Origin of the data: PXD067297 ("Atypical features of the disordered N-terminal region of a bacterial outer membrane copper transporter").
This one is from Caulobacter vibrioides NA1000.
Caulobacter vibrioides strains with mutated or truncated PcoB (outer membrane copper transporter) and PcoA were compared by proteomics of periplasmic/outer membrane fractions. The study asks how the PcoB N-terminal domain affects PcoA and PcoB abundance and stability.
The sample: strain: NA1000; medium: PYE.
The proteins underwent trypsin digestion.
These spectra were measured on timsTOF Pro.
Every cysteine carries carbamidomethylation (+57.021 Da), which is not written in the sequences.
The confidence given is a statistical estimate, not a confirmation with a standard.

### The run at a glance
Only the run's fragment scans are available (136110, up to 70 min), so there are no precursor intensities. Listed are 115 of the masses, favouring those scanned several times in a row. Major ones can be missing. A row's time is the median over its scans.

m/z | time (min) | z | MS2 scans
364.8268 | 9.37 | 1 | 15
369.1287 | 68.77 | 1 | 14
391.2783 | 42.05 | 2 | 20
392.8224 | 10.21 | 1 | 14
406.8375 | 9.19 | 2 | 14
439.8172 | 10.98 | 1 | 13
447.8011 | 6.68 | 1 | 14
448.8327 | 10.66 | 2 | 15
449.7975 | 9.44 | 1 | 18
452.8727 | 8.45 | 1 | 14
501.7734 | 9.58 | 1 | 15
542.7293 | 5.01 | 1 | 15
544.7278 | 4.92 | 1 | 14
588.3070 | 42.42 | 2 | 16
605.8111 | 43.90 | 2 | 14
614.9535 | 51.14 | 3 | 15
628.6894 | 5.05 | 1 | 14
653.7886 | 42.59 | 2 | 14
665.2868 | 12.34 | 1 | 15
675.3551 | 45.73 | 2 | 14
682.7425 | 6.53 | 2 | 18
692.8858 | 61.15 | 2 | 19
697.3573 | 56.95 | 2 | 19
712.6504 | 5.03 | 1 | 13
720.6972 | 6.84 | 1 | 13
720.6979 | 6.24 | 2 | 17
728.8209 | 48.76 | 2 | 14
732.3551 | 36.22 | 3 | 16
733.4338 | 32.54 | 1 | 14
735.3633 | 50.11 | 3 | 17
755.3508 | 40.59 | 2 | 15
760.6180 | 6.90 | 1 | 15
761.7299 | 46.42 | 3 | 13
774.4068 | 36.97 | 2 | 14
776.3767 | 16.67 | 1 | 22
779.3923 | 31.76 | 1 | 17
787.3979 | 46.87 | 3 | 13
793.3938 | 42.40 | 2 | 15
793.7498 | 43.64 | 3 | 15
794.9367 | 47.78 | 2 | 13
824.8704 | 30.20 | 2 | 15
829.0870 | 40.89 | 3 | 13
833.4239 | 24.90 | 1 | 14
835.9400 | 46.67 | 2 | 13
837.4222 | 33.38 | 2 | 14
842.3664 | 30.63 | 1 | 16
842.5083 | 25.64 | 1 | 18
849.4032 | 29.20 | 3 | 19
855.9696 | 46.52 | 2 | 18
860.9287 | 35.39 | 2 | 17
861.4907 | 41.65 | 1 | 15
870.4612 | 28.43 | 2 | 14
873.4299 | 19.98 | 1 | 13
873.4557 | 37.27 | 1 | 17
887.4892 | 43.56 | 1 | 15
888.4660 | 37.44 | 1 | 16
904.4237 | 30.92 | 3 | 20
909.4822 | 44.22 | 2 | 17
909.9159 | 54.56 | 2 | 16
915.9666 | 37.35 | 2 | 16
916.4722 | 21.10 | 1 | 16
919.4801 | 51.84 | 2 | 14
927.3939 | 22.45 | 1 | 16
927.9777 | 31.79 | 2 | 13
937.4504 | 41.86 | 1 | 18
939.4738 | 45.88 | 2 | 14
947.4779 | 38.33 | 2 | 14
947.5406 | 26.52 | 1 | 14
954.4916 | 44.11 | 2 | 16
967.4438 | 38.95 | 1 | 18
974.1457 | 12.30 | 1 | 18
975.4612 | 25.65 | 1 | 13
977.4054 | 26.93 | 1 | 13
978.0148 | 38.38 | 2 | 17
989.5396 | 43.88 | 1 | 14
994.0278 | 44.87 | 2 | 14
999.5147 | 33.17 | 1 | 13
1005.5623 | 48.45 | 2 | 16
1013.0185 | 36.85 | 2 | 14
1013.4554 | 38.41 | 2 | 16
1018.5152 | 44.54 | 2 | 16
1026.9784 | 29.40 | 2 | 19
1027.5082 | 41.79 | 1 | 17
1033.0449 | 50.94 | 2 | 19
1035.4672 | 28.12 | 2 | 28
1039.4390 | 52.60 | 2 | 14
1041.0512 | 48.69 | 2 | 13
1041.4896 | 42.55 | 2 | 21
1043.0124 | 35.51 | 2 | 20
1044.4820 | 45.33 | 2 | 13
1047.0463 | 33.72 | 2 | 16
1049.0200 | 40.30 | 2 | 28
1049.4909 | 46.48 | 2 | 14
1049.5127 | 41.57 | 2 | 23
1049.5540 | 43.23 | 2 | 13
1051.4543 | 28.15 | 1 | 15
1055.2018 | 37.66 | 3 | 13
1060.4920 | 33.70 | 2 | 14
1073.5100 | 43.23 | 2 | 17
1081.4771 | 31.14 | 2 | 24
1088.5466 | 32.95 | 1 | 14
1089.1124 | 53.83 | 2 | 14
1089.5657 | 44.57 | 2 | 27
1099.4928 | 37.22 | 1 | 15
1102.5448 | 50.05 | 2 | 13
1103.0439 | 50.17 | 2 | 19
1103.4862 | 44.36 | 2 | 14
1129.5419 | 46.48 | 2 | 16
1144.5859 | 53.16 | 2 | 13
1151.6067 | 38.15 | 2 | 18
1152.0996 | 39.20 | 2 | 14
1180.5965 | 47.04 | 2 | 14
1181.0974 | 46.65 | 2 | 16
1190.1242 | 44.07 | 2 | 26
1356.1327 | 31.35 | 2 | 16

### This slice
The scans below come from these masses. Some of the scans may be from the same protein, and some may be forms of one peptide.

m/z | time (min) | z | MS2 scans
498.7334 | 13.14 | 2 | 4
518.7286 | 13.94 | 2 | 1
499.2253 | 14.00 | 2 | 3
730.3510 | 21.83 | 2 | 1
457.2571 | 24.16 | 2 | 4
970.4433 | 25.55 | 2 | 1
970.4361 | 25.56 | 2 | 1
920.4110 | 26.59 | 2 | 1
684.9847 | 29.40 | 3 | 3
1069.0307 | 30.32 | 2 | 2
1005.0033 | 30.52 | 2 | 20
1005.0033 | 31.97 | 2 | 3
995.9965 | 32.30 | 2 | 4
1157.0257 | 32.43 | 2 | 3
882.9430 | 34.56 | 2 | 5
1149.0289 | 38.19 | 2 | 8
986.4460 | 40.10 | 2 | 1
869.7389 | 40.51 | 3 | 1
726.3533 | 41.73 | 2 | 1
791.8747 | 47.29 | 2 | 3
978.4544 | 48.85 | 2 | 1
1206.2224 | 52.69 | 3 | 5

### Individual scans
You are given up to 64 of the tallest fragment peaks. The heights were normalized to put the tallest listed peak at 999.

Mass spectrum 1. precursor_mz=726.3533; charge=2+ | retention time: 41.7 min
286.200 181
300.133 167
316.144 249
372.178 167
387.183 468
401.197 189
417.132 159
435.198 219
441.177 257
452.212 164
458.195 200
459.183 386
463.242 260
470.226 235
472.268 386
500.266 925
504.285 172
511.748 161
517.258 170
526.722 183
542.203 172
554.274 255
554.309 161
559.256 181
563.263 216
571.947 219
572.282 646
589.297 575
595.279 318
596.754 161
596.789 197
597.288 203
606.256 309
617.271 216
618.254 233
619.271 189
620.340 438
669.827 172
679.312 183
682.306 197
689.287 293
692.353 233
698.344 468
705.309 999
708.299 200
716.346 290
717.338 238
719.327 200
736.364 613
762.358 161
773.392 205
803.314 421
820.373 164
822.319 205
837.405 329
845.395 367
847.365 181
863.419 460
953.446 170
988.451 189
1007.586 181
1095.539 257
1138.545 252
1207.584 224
Likeliest peptide: VTDAIDTFGGGTANL - favoured
Source protein: TonB-dependent receptor (CCNA_02910, A0A0H3CBS1), if the peptide is right
Fragment assignments: b4 = 387.183, y4-NH3 = 401.197, b5 = 500.266, y7 = 589.297, b6-H2O = 597.288, b7-H2O = 698.344, b7 = 716.346, precursor-H2O++ = 717.338, y8-NH3 = 719.327, y8 = 736.364, y9-NH3 = 820.373, y9 = 837.405, b8-H2O = 845.395, b8 = 863.419

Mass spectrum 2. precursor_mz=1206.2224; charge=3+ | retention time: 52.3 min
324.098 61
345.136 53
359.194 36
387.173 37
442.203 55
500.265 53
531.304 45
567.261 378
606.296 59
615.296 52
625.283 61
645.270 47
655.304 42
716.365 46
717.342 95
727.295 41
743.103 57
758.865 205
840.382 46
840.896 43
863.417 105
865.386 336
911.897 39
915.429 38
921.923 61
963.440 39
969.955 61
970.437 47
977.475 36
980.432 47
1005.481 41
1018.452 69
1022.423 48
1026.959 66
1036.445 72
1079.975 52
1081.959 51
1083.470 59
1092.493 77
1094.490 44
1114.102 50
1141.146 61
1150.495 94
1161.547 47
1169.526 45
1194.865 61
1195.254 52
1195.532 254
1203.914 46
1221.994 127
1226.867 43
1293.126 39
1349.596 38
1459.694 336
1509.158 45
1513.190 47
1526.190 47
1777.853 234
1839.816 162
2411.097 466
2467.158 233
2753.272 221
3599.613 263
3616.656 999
Likeliest peptide: VTDAIDTFGGGTANLMNVCYGPLVNGNPNSPYCK - secure
Source protein: TonB-dependent receptor (CCNA_02910, A0A0H3CBS1)
Fragment assignments: b5 = 500.265, y4 = 567.261, b6 = 615.296, y11++ = 625.283, y14++ = 758.865, y15++ = 840.382, b8 = 863.417, y7 = 865.386, y16-NH3++ = 911.897, y17++ = 969.955, b10 = 977.475, y9-H2O = 1018.452, y18++ = 1026.959, y9 = 1036.445, y19-H2O++ = 1083.470, y19++ = 1092.493, y10 = 1150.495, y13 = 1459.694, b18 = 1777.853, y16 = 1839.816, y21 = 2411.097, b24 = 2467.158, precursor = 3616.656

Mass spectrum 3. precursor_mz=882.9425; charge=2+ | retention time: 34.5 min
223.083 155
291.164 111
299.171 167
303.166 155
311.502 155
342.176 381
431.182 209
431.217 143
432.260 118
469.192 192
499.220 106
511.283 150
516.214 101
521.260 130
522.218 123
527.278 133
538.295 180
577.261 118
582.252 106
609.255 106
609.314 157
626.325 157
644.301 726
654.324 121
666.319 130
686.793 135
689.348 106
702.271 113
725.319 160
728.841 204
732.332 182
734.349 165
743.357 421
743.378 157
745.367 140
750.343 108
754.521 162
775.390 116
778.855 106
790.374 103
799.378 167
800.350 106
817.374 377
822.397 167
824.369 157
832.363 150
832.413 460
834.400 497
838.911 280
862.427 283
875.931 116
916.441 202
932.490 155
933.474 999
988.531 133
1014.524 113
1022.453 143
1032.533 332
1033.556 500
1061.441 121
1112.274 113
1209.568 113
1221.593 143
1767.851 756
Likeliest peptide: LANGSIDYVVSTNQNVA - probable
Source protein: TonB-dependent receptor (CCNA_02910, A0A0H3CBS1)
Fragment assignments: b3 = 299.171, y3 = 303.166, int(QNV) = 342.176, y4 = 431.217, b6-H2O = 538.295, b8-NH3 = 817.374, y8 = 832.413, b8 = 834.400, b9-NH3 = 916.441, b9 = 933.474, b10-H2O = 1014.524, b10 = 1032.533, y11 = 1209.568

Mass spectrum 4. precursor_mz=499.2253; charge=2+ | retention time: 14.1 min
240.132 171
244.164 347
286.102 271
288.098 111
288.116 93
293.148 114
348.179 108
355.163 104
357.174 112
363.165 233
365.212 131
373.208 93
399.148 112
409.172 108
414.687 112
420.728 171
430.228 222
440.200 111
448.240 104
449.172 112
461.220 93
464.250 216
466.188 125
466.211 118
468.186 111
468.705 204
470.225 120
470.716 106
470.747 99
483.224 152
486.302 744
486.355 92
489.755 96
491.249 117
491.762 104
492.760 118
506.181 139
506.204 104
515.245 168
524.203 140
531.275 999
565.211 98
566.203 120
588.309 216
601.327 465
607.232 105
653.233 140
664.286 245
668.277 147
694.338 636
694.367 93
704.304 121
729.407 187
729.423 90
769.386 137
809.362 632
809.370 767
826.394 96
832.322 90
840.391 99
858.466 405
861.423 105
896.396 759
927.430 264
Likeliest peptide: TSDYTGQ[Deamidated]PK - secure
Source protein: TonB-dependent receptor (CCNA_02910, A0A0H3CBS1)
Fragment assignments: y2 = 244.164, b3-H2O = 286.102, int(TGQ[Deamidated]) = 288.116, y3 = 373.208, y4 = 430.228, y5 = 531.275, b6-H2O = 607.232, y6 = 694.338, y7 = 809.370, y8 = 896.396

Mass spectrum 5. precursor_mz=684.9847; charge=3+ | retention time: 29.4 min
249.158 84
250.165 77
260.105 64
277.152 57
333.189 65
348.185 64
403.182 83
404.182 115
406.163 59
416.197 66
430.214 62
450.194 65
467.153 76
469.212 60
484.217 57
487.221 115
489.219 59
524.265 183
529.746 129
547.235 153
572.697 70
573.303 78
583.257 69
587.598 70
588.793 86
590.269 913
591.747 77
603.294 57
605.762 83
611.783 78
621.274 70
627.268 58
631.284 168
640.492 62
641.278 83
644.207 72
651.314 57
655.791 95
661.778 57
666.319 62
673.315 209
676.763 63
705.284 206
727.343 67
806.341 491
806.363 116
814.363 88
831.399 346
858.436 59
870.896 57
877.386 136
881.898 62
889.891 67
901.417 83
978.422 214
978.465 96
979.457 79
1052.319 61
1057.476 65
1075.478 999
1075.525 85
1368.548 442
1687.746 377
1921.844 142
Likeliest peptide: LYAPQSNGFPTATDPCSAR - secure
Source protein: TonB-dependent receptor (CCNA_02910, A0A0H3CBS1)
Fragment assignments: a2 = 249.158, b2 = 277.152, y3 = 333.189, int(PQSNG) = 484.217, b5 = 573.303, y5 = 590.269, y11++ = 611.783, y12-H2O++ = 631.284, y7 = 806.341, b8-NH3 = 814.363, b8 = 831.399, y8 = 877.386, y9 = 978.422, b9 = 978.465, y10-H2O = 1057.476, y10 = 1075.478, b10 = 1075.525, y16-H2O = 1687.746, y18-H2O = 1921.844

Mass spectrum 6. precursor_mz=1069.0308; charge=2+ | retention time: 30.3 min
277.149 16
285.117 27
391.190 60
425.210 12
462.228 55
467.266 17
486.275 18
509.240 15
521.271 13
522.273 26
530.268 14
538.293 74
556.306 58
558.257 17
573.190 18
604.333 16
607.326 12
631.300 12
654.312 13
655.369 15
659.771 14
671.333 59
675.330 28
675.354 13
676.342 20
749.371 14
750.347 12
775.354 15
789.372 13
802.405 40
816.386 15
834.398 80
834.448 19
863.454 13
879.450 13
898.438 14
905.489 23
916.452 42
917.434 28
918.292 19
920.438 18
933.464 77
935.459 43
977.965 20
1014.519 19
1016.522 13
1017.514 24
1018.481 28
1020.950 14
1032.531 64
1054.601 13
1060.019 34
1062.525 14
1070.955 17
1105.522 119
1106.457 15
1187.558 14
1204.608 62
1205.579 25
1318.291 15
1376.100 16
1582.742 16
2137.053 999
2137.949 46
Against scan 3, the neutral mass is about 372.18 Da heavier. The peaks in common include scan 3's b8, b9 and b10. Shifted by that mass: that scan's b3 to 671.333 (b7 here), y3 to 675.330 (y6 here), y8 to 1204.608 (y11 here).
Likeliest peptide: LANGSIDYVVSTNQNVASRE - secure
Source protein: TonB-dependent receptor (CCNA_02910, A0A0H3CBS1)
Fragment assignments: y3 = 391.190, b5-H2O = 425.210, y4 = 462.228, b6-H2O = 538.293, b6 = 556.306, b7-NH3 = 654.312, b7 = 671.333, y6 = 675.330, b8-H2O = 816.386, b8 = 834.398, b9-NH3 = 916.452, y8 = 917.434, b9 = 933.464, b10-H2O = 1014.519, y9 = 1018.481, b10 = 1032.531, precursor-H2O++ = 1060.019, y10 = 1105.522, y11-NH3 = 1187.558, y11 = 1204.608, precursor = 2137.053

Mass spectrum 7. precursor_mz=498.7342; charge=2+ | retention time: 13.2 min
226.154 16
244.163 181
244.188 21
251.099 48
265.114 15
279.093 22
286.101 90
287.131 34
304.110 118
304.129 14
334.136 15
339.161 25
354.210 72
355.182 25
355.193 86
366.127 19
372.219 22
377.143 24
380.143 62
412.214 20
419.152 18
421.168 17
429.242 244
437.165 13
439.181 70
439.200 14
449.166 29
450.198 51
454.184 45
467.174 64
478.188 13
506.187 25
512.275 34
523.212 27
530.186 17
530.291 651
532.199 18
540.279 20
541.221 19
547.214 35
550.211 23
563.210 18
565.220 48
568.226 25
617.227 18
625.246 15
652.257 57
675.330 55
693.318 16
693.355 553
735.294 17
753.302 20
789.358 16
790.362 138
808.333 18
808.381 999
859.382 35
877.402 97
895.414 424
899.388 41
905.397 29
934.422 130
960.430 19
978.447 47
Relative to scan 4, this peptide measures about 0.98 Da lighter. Recurring here: scan 4's y2. Moved by the same mass: scan 4's y3 to 372.219, y4 to 429.242, y5 to 530.291, y6 to 693.355, y7 to 808.381.
Likeliest peptide: TSDYTGQPK - secure
Source protein: TonB-dependent receptor (CCNA_02910, A0A0H3CBS1)
Fragment assignments: y2-H2O = 226.154, y2 = 244.163, b3-H2O = 286.101, b3 = 304.110, y3-H2O = 354.210, y3-NH3 = 355.193, int(SDY) = 366.127, y3 = 372.219, int(DYT) = 380.143, y4-NH3 = 412.214, y4 = 429.242, int(DYTG) = 437.165, a4 = 439.181, y8-H2O++ = 439.200, b4-H2O = 449.166, int(YTGQ) = 450.198, b4 = 467.174, y5-H2O = 512.275, y5 = 530.291, b5-H2O = 550.211, b5 = 568.226, b6 = 625.246, y6 = 693.355, b7-H2O = 735.294, b7 = 753.302, y7-H2O = 790.362, y7 = 808.381, y8-H2O = 877.402, y8 = 895.414

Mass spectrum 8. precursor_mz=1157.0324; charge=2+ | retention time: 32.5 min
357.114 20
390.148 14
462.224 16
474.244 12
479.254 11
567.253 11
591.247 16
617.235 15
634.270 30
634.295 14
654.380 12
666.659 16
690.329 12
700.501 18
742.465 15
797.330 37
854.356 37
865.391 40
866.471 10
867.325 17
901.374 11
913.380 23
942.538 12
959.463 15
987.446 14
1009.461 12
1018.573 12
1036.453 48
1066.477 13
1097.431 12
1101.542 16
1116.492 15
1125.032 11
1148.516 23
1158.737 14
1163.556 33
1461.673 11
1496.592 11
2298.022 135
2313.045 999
Against scan 2, the neutral mass is about 1303.60 Da lighter. Recurring here: that scan's y4, y7 and y9. Shifted by that mass: that scan's b24 to 1163.556 (b10 here).
Likeliest peptide: LM[Oxidation]NVCYGPLVNGNPNSPYCK - probable
Source protein: TonB-dependent receptor (CCNA_02910, A0A0H3CBS1)
Fragment assignments: b4 = 474.244, y4 = 567.253, b5-NH3 = 617.235, b5 = 634.270, b6 = 797.330, b7 = 854.356, y7 = 865.391, y9 = 1036.453, precursor-CH4SO++ = 1125.032, precursor-NH3++ = 1148.516, b10 = 1163.556, precursor = 2313.045

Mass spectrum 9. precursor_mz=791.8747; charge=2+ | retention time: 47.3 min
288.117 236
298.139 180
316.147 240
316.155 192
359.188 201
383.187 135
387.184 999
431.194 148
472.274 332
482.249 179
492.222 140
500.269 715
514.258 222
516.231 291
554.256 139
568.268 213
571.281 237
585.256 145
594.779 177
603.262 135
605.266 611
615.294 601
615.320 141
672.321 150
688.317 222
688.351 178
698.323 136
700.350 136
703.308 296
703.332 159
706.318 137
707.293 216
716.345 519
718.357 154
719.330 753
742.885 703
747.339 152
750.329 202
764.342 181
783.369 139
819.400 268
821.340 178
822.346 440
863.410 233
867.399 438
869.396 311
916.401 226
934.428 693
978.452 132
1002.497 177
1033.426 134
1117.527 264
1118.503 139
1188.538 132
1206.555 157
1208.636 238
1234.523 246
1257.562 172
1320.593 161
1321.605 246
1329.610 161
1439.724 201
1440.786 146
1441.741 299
Relative to scan 2, the neutral mass is about 2033.91 Da lighter. Shared peaks include scan 2's b5, b6 and b8.
Likeliest peptide: VTDAIDTFGGGTANLM - secure
Source protein: TonB-dependent receptor (CCNA_02910, A0A0H3CBS1)
Fragment assignments: int(TDA) = 288.117, b3-H2O = 298.139, b3 = 316.147, a4 = 359.188, b4 = 387.184, y4-NH3 = 431.194, a5 = 472.274, b5 = 500.269, b6 = 615.294, a7 = 688.351, b7-H2O = 698.323, y8-NH3 = 703.308, b7 = 716.345, b8 = 863.410, y9 = 867.399, b13-H2O = 1188.538, b13 = 1206.555, b14 = 1320.593, b14 isotope = 1321.605

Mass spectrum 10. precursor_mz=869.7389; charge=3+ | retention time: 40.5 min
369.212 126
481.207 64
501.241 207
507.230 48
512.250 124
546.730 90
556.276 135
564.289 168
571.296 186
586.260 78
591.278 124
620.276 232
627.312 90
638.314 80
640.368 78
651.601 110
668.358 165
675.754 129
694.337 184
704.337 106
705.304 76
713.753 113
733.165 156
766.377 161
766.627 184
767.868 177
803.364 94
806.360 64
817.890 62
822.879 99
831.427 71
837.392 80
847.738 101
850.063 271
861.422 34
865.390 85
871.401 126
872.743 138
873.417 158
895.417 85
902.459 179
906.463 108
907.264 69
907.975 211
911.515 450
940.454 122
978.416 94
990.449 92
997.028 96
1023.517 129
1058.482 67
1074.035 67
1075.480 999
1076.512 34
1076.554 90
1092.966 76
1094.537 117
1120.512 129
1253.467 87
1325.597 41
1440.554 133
Against scan 5, this peptide measures about 554.26 Da heavier. The peaks in common include that scan's y9 and y10. Moved by the same mass: that scan's b2 to 831.427 (b8 here).
Likeliest peptide: APSIGELYAPQSNGFPTATDPCSAR - probable
Source protein: TonB-dependent receptor (CCNA_02910, A0A0H3CBS1)
Fragment assignments: b4 = 369.212, y9-NH3++ = 481.207, a7 = 640.368, b7 = 668.358, y6 = 705.304, y7 = 806.360, b8 = 831.427, b9 = 902.459, y9 = 978.416, y10 = 1075.480

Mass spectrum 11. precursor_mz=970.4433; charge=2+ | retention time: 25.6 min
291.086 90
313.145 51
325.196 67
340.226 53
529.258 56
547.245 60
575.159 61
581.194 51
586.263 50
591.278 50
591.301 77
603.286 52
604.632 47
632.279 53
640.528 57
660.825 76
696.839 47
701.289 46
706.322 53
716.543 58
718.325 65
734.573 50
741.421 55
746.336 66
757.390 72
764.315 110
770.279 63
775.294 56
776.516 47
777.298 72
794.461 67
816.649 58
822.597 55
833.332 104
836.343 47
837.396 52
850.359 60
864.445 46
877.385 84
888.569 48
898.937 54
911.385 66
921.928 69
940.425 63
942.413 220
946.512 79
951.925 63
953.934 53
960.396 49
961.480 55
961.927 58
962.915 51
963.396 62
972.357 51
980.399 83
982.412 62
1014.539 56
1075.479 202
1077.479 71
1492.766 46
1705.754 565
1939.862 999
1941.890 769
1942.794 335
Compared with scan 5, the neutral mass is about 113.06 Da lighter. Shared peaks include that scan's y8 and y10. Moved by the same mass: scan 5's b8 to 718.325 (b7 here).
Likeliest peptide: YAPQSNGFPTATDPCSAR - uncertain
Source protein: TonB-dependent receptor (CCNA_02910, A0A0H3CBS1), if the peptide is right
Fragment assignments: b5 = 547.245, b7-NH3 = 701.289, b7 = 718.325, y8 = 877.385, precursor-NH3++ = 961.927, y10 = 1075.479, y16 = 1705.754, precursor = 1939.862

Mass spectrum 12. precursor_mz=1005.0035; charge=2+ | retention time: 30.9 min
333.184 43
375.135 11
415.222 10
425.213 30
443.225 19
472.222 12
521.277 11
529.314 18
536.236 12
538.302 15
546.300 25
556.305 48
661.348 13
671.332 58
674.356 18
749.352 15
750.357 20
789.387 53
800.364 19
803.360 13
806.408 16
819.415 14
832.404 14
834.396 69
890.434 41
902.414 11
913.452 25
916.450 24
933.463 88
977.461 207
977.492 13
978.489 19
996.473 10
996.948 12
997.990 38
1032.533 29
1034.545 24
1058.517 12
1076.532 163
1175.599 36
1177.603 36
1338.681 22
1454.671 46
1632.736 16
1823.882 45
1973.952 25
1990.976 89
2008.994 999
Relative to scan 6, this peptide measures about 128.05 Da lighter. Shared peaks include that scan's b6, b7, b8, b9 and b10. Moved by the same mass: that scan's y8 to 789.387 (y7 here), y9 to 890.434 (y8 here), y10 to 977.461 (y9 here), y11 to 1076.532 (y10 here).
Likeliest peptide: LANGSIDYVVSTN[Deamidated]QNVASR - probable; alternatively LANGSIDYVVSTNQ[Deamidated]NVASR - outside chance
Source protein: TonB-dependent receptor (CCNA_02910, A0A0H3CBS1)
Fragment assignments for the leading candidate: y3 = 333.184, y4-NH3 = 415.222, b5-H2O = 425.213, b5 = 443.225, b6-H2O = 538.302, y5 = 546.300, b6 = 556.305, b7 = 671.332, y6 = 674.356, y7 = 789.387, b8 = 834.396, y8 = 890.434, b9-NH3 = 916.450, b9 = 933.463, y9 = 977.461, precursor-NH3++ = 996.473, b10 = 1032.533, y10-H2O = 1058.517, y10 = 1076.532, y11 = 1175.599, y12 = 1338.681, precursor = 2008.994

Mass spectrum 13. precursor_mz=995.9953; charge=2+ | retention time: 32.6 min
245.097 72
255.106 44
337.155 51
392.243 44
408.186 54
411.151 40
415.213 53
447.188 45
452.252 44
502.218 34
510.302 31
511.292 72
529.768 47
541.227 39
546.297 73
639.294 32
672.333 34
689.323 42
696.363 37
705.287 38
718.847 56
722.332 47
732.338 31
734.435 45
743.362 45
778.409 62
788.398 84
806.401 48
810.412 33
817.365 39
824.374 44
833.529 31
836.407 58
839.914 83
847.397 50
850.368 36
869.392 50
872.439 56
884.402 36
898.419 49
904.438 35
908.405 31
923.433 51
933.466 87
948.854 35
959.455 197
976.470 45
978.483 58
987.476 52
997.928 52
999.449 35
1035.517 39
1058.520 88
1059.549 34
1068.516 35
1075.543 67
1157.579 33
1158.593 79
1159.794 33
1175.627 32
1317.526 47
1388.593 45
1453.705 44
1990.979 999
Likeliest peptide: unidentified

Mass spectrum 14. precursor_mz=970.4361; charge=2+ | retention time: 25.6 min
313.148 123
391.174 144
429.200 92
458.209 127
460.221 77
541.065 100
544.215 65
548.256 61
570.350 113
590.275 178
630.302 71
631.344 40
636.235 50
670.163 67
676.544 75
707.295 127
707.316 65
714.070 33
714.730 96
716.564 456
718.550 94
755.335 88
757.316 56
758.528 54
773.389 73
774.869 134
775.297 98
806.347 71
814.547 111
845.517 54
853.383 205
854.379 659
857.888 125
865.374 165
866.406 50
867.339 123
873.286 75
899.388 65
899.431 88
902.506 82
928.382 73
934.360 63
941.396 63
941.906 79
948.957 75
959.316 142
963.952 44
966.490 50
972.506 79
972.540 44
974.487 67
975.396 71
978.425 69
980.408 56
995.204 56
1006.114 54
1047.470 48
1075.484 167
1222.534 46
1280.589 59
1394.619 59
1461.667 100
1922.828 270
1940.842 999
Compared with scan 5, the neutral mass is about 113.07 Da lighter. The peaks in common include that scan's y5, y7, y9 and y10. Moved by the same mass: scan 5's b5 to 460.221 (b4 here), b9 to 865.374 (b8 here).
Likeliest peptide: YAPQSNGFPTATDPCSAR - probable
Source protein: TonB-dependent receptor (CCNA_02910, A0A0H3CBS1)
Fragment assignments: b4 = 460.221, y5 = 590.275, y7 = 806.347, y16++ = 853.383, b8 = 865.374, y9 = 978.425, y10 = 1075.484, y11 = 1222.534

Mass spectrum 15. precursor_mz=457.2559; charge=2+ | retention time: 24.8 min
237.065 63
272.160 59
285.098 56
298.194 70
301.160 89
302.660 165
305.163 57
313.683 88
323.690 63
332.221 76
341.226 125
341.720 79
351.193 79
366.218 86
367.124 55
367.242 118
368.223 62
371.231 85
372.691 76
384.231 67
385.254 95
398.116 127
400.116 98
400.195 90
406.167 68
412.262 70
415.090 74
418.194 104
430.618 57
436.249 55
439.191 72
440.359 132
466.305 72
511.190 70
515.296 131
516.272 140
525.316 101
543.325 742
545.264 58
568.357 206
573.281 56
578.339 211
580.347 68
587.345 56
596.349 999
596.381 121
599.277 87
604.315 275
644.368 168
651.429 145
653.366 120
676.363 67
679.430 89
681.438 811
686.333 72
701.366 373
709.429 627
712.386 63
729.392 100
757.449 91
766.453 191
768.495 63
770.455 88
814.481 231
Likeliest peptide: AIRAPSIGE - secure
Source protein: TonB-dependent receptor (CCNA_02910, A0A0H3CBS1)
Fragment assignments: b3 = 341.226, b4 = 412.262, y6 = 573.281, b6-H2O = 578.339, b6 = 596.349, a7 = 681.438, b7 = 709.429, y7 = 729.392, b8 = 766.453

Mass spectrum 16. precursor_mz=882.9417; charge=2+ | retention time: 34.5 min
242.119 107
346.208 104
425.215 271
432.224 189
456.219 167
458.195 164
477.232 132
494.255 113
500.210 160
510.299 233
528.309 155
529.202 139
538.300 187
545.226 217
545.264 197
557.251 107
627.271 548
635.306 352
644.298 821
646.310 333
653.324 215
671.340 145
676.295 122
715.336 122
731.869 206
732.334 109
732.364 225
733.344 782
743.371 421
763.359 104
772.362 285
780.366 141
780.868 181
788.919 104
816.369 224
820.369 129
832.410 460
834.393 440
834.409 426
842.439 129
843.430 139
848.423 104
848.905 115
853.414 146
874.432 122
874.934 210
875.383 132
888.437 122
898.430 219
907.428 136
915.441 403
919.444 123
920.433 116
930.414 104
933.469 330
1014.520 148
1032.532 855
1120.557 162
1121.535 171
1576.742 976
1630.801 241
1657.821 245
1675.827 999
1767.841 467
The same precursor as scan 3 and at about the same time. Shared peaks include that scan's b8, b9, b10 and y8.
Likeliest peptide: LANGSIDYVVSTNQNVA - secure
Source protein: TonB-dependent receptor (CCNA_02910, A0A0H3CBS1)
Fragment assignments: b5-H2O = 425.215, int(NQNV) = 456.219, int(TNQN) = 458.195, int(DYVV) = 477.232, b6-H2O = 538.300, y5 = 545.264, y6 = 646.310, b7-H2O = 653.324, b7 = 671.340, y7-H2O = 715.336, y7 = 733.344, y8 = 832.410, b8 = 834.393, precursor-NH3++ = 874.432, precursor-NH3++ isotope = 874.934, b9-H2O = 915.441, b9 = 933.469, b10-H2O = 1014.520, b10 = 1032.532, b15 = 1576.742, b16-H2O = 1657.821, b16 = 1675.827

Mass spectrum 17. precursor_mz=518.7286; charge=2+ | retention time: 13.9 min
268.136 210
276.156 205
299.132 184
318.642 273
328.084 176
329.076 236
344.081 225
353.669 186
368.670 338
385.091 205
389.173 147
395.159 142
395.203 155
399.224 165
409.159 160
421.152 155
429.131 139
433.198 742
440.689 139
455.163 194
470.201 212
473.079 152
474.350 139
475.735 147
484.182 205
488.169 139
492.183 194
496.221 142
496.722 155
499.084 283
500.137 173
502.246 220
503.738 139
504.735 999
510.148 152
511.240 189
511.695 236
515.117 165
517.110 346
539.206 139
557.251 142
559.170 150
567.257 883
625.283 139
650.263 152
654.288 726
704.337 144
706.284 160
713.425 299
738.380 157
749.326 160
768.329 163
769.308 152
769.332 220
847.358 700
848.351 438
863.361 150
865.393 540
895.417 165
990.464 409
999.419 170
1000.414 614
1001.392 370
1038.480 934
Likeliest peptide: GNPNSPYCK - secure
Source protein: TonB-dependent receptor (CCNA_02910, A0A0H3CBS1)
Fragment assignments: y5-H2O++ = 318.642, int(PYC) = 421.152, y7++ = 433.198, b5 = 470.201, b6 = 567.257, y5 = 654.288, y6 = 768.329, y7-NH3 = 848.351, y7 = 865.393

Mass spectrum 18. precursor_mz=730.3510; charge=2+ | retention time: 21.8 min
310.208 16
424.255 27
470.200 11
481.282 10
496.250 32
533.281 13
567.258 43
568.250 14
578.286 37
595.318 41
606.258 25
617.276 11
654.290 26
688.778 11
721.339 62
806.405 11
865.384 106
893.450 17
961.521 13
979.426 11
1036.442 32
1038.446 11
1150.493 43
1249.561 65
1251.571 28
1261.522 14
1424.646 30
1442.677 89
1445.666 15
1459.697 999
Compared with scan 17, this peptide measures about 423.24 Da heavier. Shared peaks include scan 17's y5 and y7. Shifted by that mass: that scan's b5 to 893.450 (b9 here).
Likeliest peptide: PLVNGNPNSPYCK - secure
Source protein: TonB-dependent receptor (CCNA_02910, A0A0H3CBS1)
Fragment assignments: b3 = 310.208, b4 = 424.255, y3 = 470.200, b5 = 481.282, y4 = 567.258, b6-NH3 = 578.286, b6 = 595.318, y5 = 654.290, precursor-H2O++ = 721.339, b8 = 806.405, y7 = 865.384, b9 = 893.450, y8 = 979.426, y9 = 1036.442, y10 = 1150.493, y11 = 1249.561, precursor = 1459.697

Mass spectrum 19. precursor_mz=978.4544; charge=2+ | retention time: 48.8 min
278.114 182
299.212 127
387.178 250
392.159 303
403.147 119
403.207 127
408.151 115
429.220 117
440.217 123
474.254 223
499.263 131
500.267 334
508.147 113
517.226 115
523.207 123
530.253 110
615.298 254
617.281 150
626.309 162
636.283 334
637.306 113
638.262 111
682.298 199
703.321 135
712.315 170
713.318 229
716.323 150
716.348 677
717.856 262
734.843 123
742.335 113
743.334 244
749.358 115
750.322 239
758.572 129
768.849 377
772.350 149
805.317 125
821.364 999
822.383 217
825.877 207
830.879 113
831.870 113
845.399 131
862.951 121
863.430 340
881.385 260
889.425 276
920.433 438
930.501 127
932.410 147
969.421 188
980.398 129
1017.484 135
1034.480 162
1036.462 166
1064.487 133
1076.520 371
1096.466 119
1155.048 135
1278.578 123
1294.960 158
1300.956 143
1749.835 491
Against scan 9, the neutral mass is about 373.16 Da heavier. Recurring here: scan 9's b5, b6, b7 and b8.
Likeliest peptide: VTDAIDTFGGGTANLMNVC - probable
Source protein: TonB-dependent receptor (CCNA_02910, A0A0H3CBS1)
Fragment assignments: y2 = 278.114, y3 = 392.159, b5 = 500.267, y4 = 523.207, b6 = 615.298, y5 = 636.283, b7 = 716.348, y6 = 750.322, y7 = 821.364, b8-H2O = 845.399, b8 = 863.430, b9 = 920.433, precursor-H2O++ = 969.421, b11 = 1034.480, y10 = 1036.462

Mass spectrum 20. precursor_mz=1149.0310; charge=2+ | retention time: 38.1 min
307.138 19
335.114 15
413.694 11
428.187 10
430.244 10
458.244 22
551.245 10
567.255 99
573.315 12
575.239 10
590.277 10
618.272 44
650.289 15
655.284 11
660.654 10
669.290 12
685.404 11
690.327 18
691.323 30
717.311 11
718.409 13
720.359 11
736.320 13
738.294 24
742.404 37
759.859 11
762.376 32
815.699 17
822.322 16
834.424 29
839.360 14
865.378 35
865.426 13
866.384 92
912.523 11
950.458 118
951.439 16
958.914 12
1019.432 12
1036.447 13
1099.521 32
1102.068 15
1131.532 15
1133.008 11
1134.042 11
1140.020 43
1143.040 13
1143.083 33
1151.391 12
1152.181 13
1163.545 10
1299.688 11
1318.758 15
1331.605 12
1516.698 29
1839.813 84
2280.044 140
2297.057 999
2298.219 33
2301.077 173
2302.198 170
Against scan 8, this peptide measures about 16.00 Da lighter. Recurring here: scan 8's y4, y7 and y9. Shifted by that mass: that scan's b4 to 458.244, b5 to 618.272.
Likeliest peptide: LMNVCYGPLVNGNPNSPYCK - probable
Source protein: TonB-dependent receptor (CCNA_02910, A0A0H3CBS1)
Fragment assignments: y2 = 307.138, a4 = 430.244, b4 = 458.244, y4 = 567.255, a5 = 590.277, b5 = 618.272, y7 = 865.378, y9-NH3 = 1019.432, y9 = 1036.447, precursor-H2O++ = 1140.020, y14 = 1516.698, y16 = 1839.813

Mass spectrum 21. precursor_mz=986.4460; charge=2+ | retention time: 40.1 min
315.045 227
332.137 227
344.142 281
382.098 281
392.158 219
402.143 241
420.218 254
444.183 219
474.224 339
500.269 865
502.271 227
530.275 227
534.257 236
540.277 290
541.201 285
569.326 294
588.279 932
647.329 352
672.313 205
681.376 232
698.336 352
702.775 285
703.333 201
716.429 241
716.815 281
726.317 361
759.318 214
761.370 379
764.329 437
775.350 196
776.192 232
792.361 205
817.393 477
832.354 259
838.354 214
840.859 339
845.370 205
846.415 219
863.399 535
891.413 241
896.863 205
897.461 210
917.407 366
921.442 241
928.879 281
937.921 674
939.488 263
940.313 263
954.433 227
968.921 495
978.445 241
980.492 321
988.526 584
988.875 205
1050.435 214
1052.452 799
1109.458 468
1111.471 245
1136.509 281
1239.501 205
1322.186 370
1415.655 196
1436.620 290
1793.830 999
Compared with scan 19, the neutral mass is about 15.98 Da heavier. The peaks in common include that scan's b5 and y3. Shifted by that mass: scan 19's y10 to 1052.452.
Likeliest peptide: VTDAIDTFGGGTANLM[Oxidation]NVC - favoured
Source protein: TonB-dependent receptor (CCNA_02910, A0A0H3CBS1), if the peptide is right
Fragment assignments: y3 = 392.158, b5 = 500.269, y5-CH4SO = 588.279, b7-H2O = 698.336, b8 = 863.399, precursor-CH4SO++ = 954.433, y10 = 1052.452, y11 = 1109.458, y12-NH3 = 1239.501, b15-H2O = 1415.655, b18 = 1793.830

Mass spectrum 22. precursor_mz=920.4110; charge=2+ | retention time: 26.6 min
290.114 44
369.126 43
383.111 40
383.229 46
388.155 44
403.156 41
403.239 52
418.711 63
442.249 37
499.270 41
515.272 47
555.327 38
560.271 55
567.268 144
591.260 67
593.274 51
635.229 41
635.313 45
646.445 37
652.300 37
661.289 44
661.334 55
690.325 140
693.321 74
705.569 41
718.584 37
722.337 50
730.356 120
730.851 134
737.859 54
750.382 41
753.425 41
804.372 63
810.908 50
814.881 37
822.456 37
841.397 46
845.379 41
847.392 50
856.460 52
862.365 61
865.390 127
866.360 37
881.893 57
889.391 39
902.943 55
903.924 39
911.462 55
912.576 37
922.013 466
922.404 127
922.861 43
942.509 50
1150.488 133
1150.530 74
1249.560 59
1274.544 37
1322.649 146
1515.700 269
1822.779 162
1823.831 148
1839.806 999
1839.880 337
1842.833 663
Relative to scan 18, this peptide measures about 380.12 Da heavier. Recurring here: scan 18's y4, y7, y10 and y11. Moved by the same mass: scan 18's b3 to 690.325 (b6 here), b4 to 804.372 (b7 here).
Likeliest peptide: CYGPLVNGNPNSPYCK - probable
Source protein: TonB-dependent receptor (CCNA_02910, A0A0H3CBS1)
Fragment assignments: y2-NH3 = 290.114, y4 = 567.268, b5 = 591.260, b6 = 690.325, y13++ = 730.356, b7 = 804.372, y7-H2O = 847.392, y7 = 865.390, y10 = 1150.488, y11 = 1249.560, precursor = 1839.806

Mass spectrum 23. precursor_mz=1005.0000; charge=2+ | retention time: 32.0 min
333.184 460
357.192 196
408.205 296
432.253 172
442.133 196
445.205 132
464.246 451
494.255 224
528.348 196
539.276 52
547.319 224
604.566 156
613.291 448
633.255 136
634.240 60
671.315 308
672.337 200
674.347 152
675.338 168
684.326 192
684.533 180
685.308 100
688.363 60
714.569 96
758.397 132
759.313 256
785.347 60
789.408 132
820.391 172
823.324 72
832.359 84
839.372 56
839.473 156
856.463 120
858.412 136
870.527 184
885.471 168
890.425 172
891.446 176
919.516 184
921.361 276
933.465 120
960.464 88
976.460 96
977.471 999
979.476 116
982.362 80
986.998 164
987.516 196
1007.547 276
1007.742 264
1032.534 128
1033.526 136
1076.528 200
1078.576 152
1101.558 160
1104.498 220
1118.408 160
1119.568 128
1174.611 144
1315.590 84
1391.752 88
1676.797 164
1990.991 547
Likeliest peptide: LANGSIDYVVSTNQN[Deamidated]VASR - outside chance; alternatively LANGSIDYVVSTNQ[Deamidated]NVASR - outside chance; alternatively LANGSIDYVVSTN[Deamidated]QNVASR - outside chance
Source protein: TonB-dependent receptor (CCNA_02910, A0A0H3CBS1), if the peptide is right
Fragment assignments for the leading candidate: y3 = 333.184, y4 = 432.253, b6-NH3 = 539.276, y6 = 675.338, y8 = 890.425, b9 = 933.465, y9 = 977.471, b10 = 1032.534, y10 = 1076.528, b11-H2O = 1101.558, b11 = 1119.568, b16 = 1676.797

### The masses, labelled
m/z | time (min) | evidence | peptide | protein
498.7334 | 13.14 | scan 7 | TSDYTGQPK | TonB-dependent receptor (A0A0H3CBS1)
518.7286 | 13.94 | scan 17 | GNPNSPYCK | TonB-dependent receptor (A0A0H3CBS1)
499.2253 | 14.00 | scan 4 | TSDYTGQ[Deamidated]PK | TonB-dependent receptor (A0A0H3CBS1)
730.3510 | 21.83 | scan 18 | PLVNGNPNSPYCK | TonB-dependent receptor (A0A0H3CBS1)
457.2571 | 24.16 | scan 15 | AIRAPSIGE | TonB-dependent receptor (A0A0H3CBS1)
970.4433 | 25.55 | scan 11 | YAPQSNGFPTATDPCSAR (uncertain) | TonB-dependent receptor (A0A0H3CBS1), if the peptide is right
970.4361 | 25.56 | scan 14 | YAPQSNGFPTATDPCSAR | TonB-dependent receptor (A0A0H3CBS1)
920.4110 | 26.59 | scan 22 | CYGPLVNGNPNSPYCK | TonB-dependent receptor (A0A0H3CBS1)
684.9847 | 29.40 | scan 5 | LYAPQSNGFPTATDPCSAR | TonB-dependent receptor (A0A0H3CBS1)
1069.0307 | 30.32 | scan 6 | LANGSIDYVVSTNQNVASRE | TonB-dependent receptor (A0A0H3CBS1)
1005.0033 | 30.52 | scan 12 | LANGSIDYVVSTN[Deamidated]QNVASR (site uncertain) | TonB-dependent receptor (A0A0H3CBS1)
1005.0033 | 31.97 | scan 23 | LANGSIDYVVSTNQN[Deamidated]VASR (only a guess) | TonB-dependent receptor (A0A0H3CBS1), if the peptide is right
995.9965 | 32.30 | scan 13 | unlabelled | -
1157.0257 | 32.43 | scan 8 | LM[Oxidation]NVCYGPLVNGNPNSPYCK | TonB-dependent receptor (A0A0H3CBS1)
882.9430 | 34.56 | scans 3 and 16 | LANGSIDYVVSTNQNVA | TonB-dependent receptor (A0A0H3CBS1)
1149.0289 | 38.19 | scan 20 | LMNVCYGPLVNGNPNSPYCK | TonB-dependent receptor (A0A0H3CBS1)
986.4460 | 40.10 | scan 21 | VTDAIDTFGGGTANLM[Oxidation]NVC (uncertain) | TonB-dependent receptor (A0A0H3CBS1), if the peptide is right
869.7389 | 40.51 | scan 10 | APSIGELYAPQSNGFPTATDPCSAR | TonB-dependent receptor (A0A0H3CBS1)
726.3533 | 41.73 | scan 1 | VTDAIDTFGGGTANL (uncertain) | TonB-dependent receptor (A0A0H3CBS1), if the peptide is right
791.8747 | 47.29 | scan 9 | VTDAIDTFGGGTANLM | TonB-dependent receptor (A0A0H3CBS1)
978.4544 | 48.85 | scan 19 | VTDAIDTFGGGTANLMNVC | TonB-dependent receptor (A0A0H3CBS1)
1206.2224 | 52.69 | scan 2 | VTDAIDTFGGGTANLMNVCYGPLVNGNPNSPYCK | TonB-dependent receptor (A0A0H3CBS1)

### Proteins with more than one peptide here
- Scans 2, 3, 4, 5, 6, 7, 8, 9, 10, 12, 14, 15, 16, 17, 18, 19, 20 and 22: 15 peptides of TonB-dependent receptor (CCNA_02910, A0A0H3CBS1). These scans cover residues 615-623, 649-676, 749-782 and 787-806 of its 979 residues. Scans 1, 11, 21 and 23 may belong here too.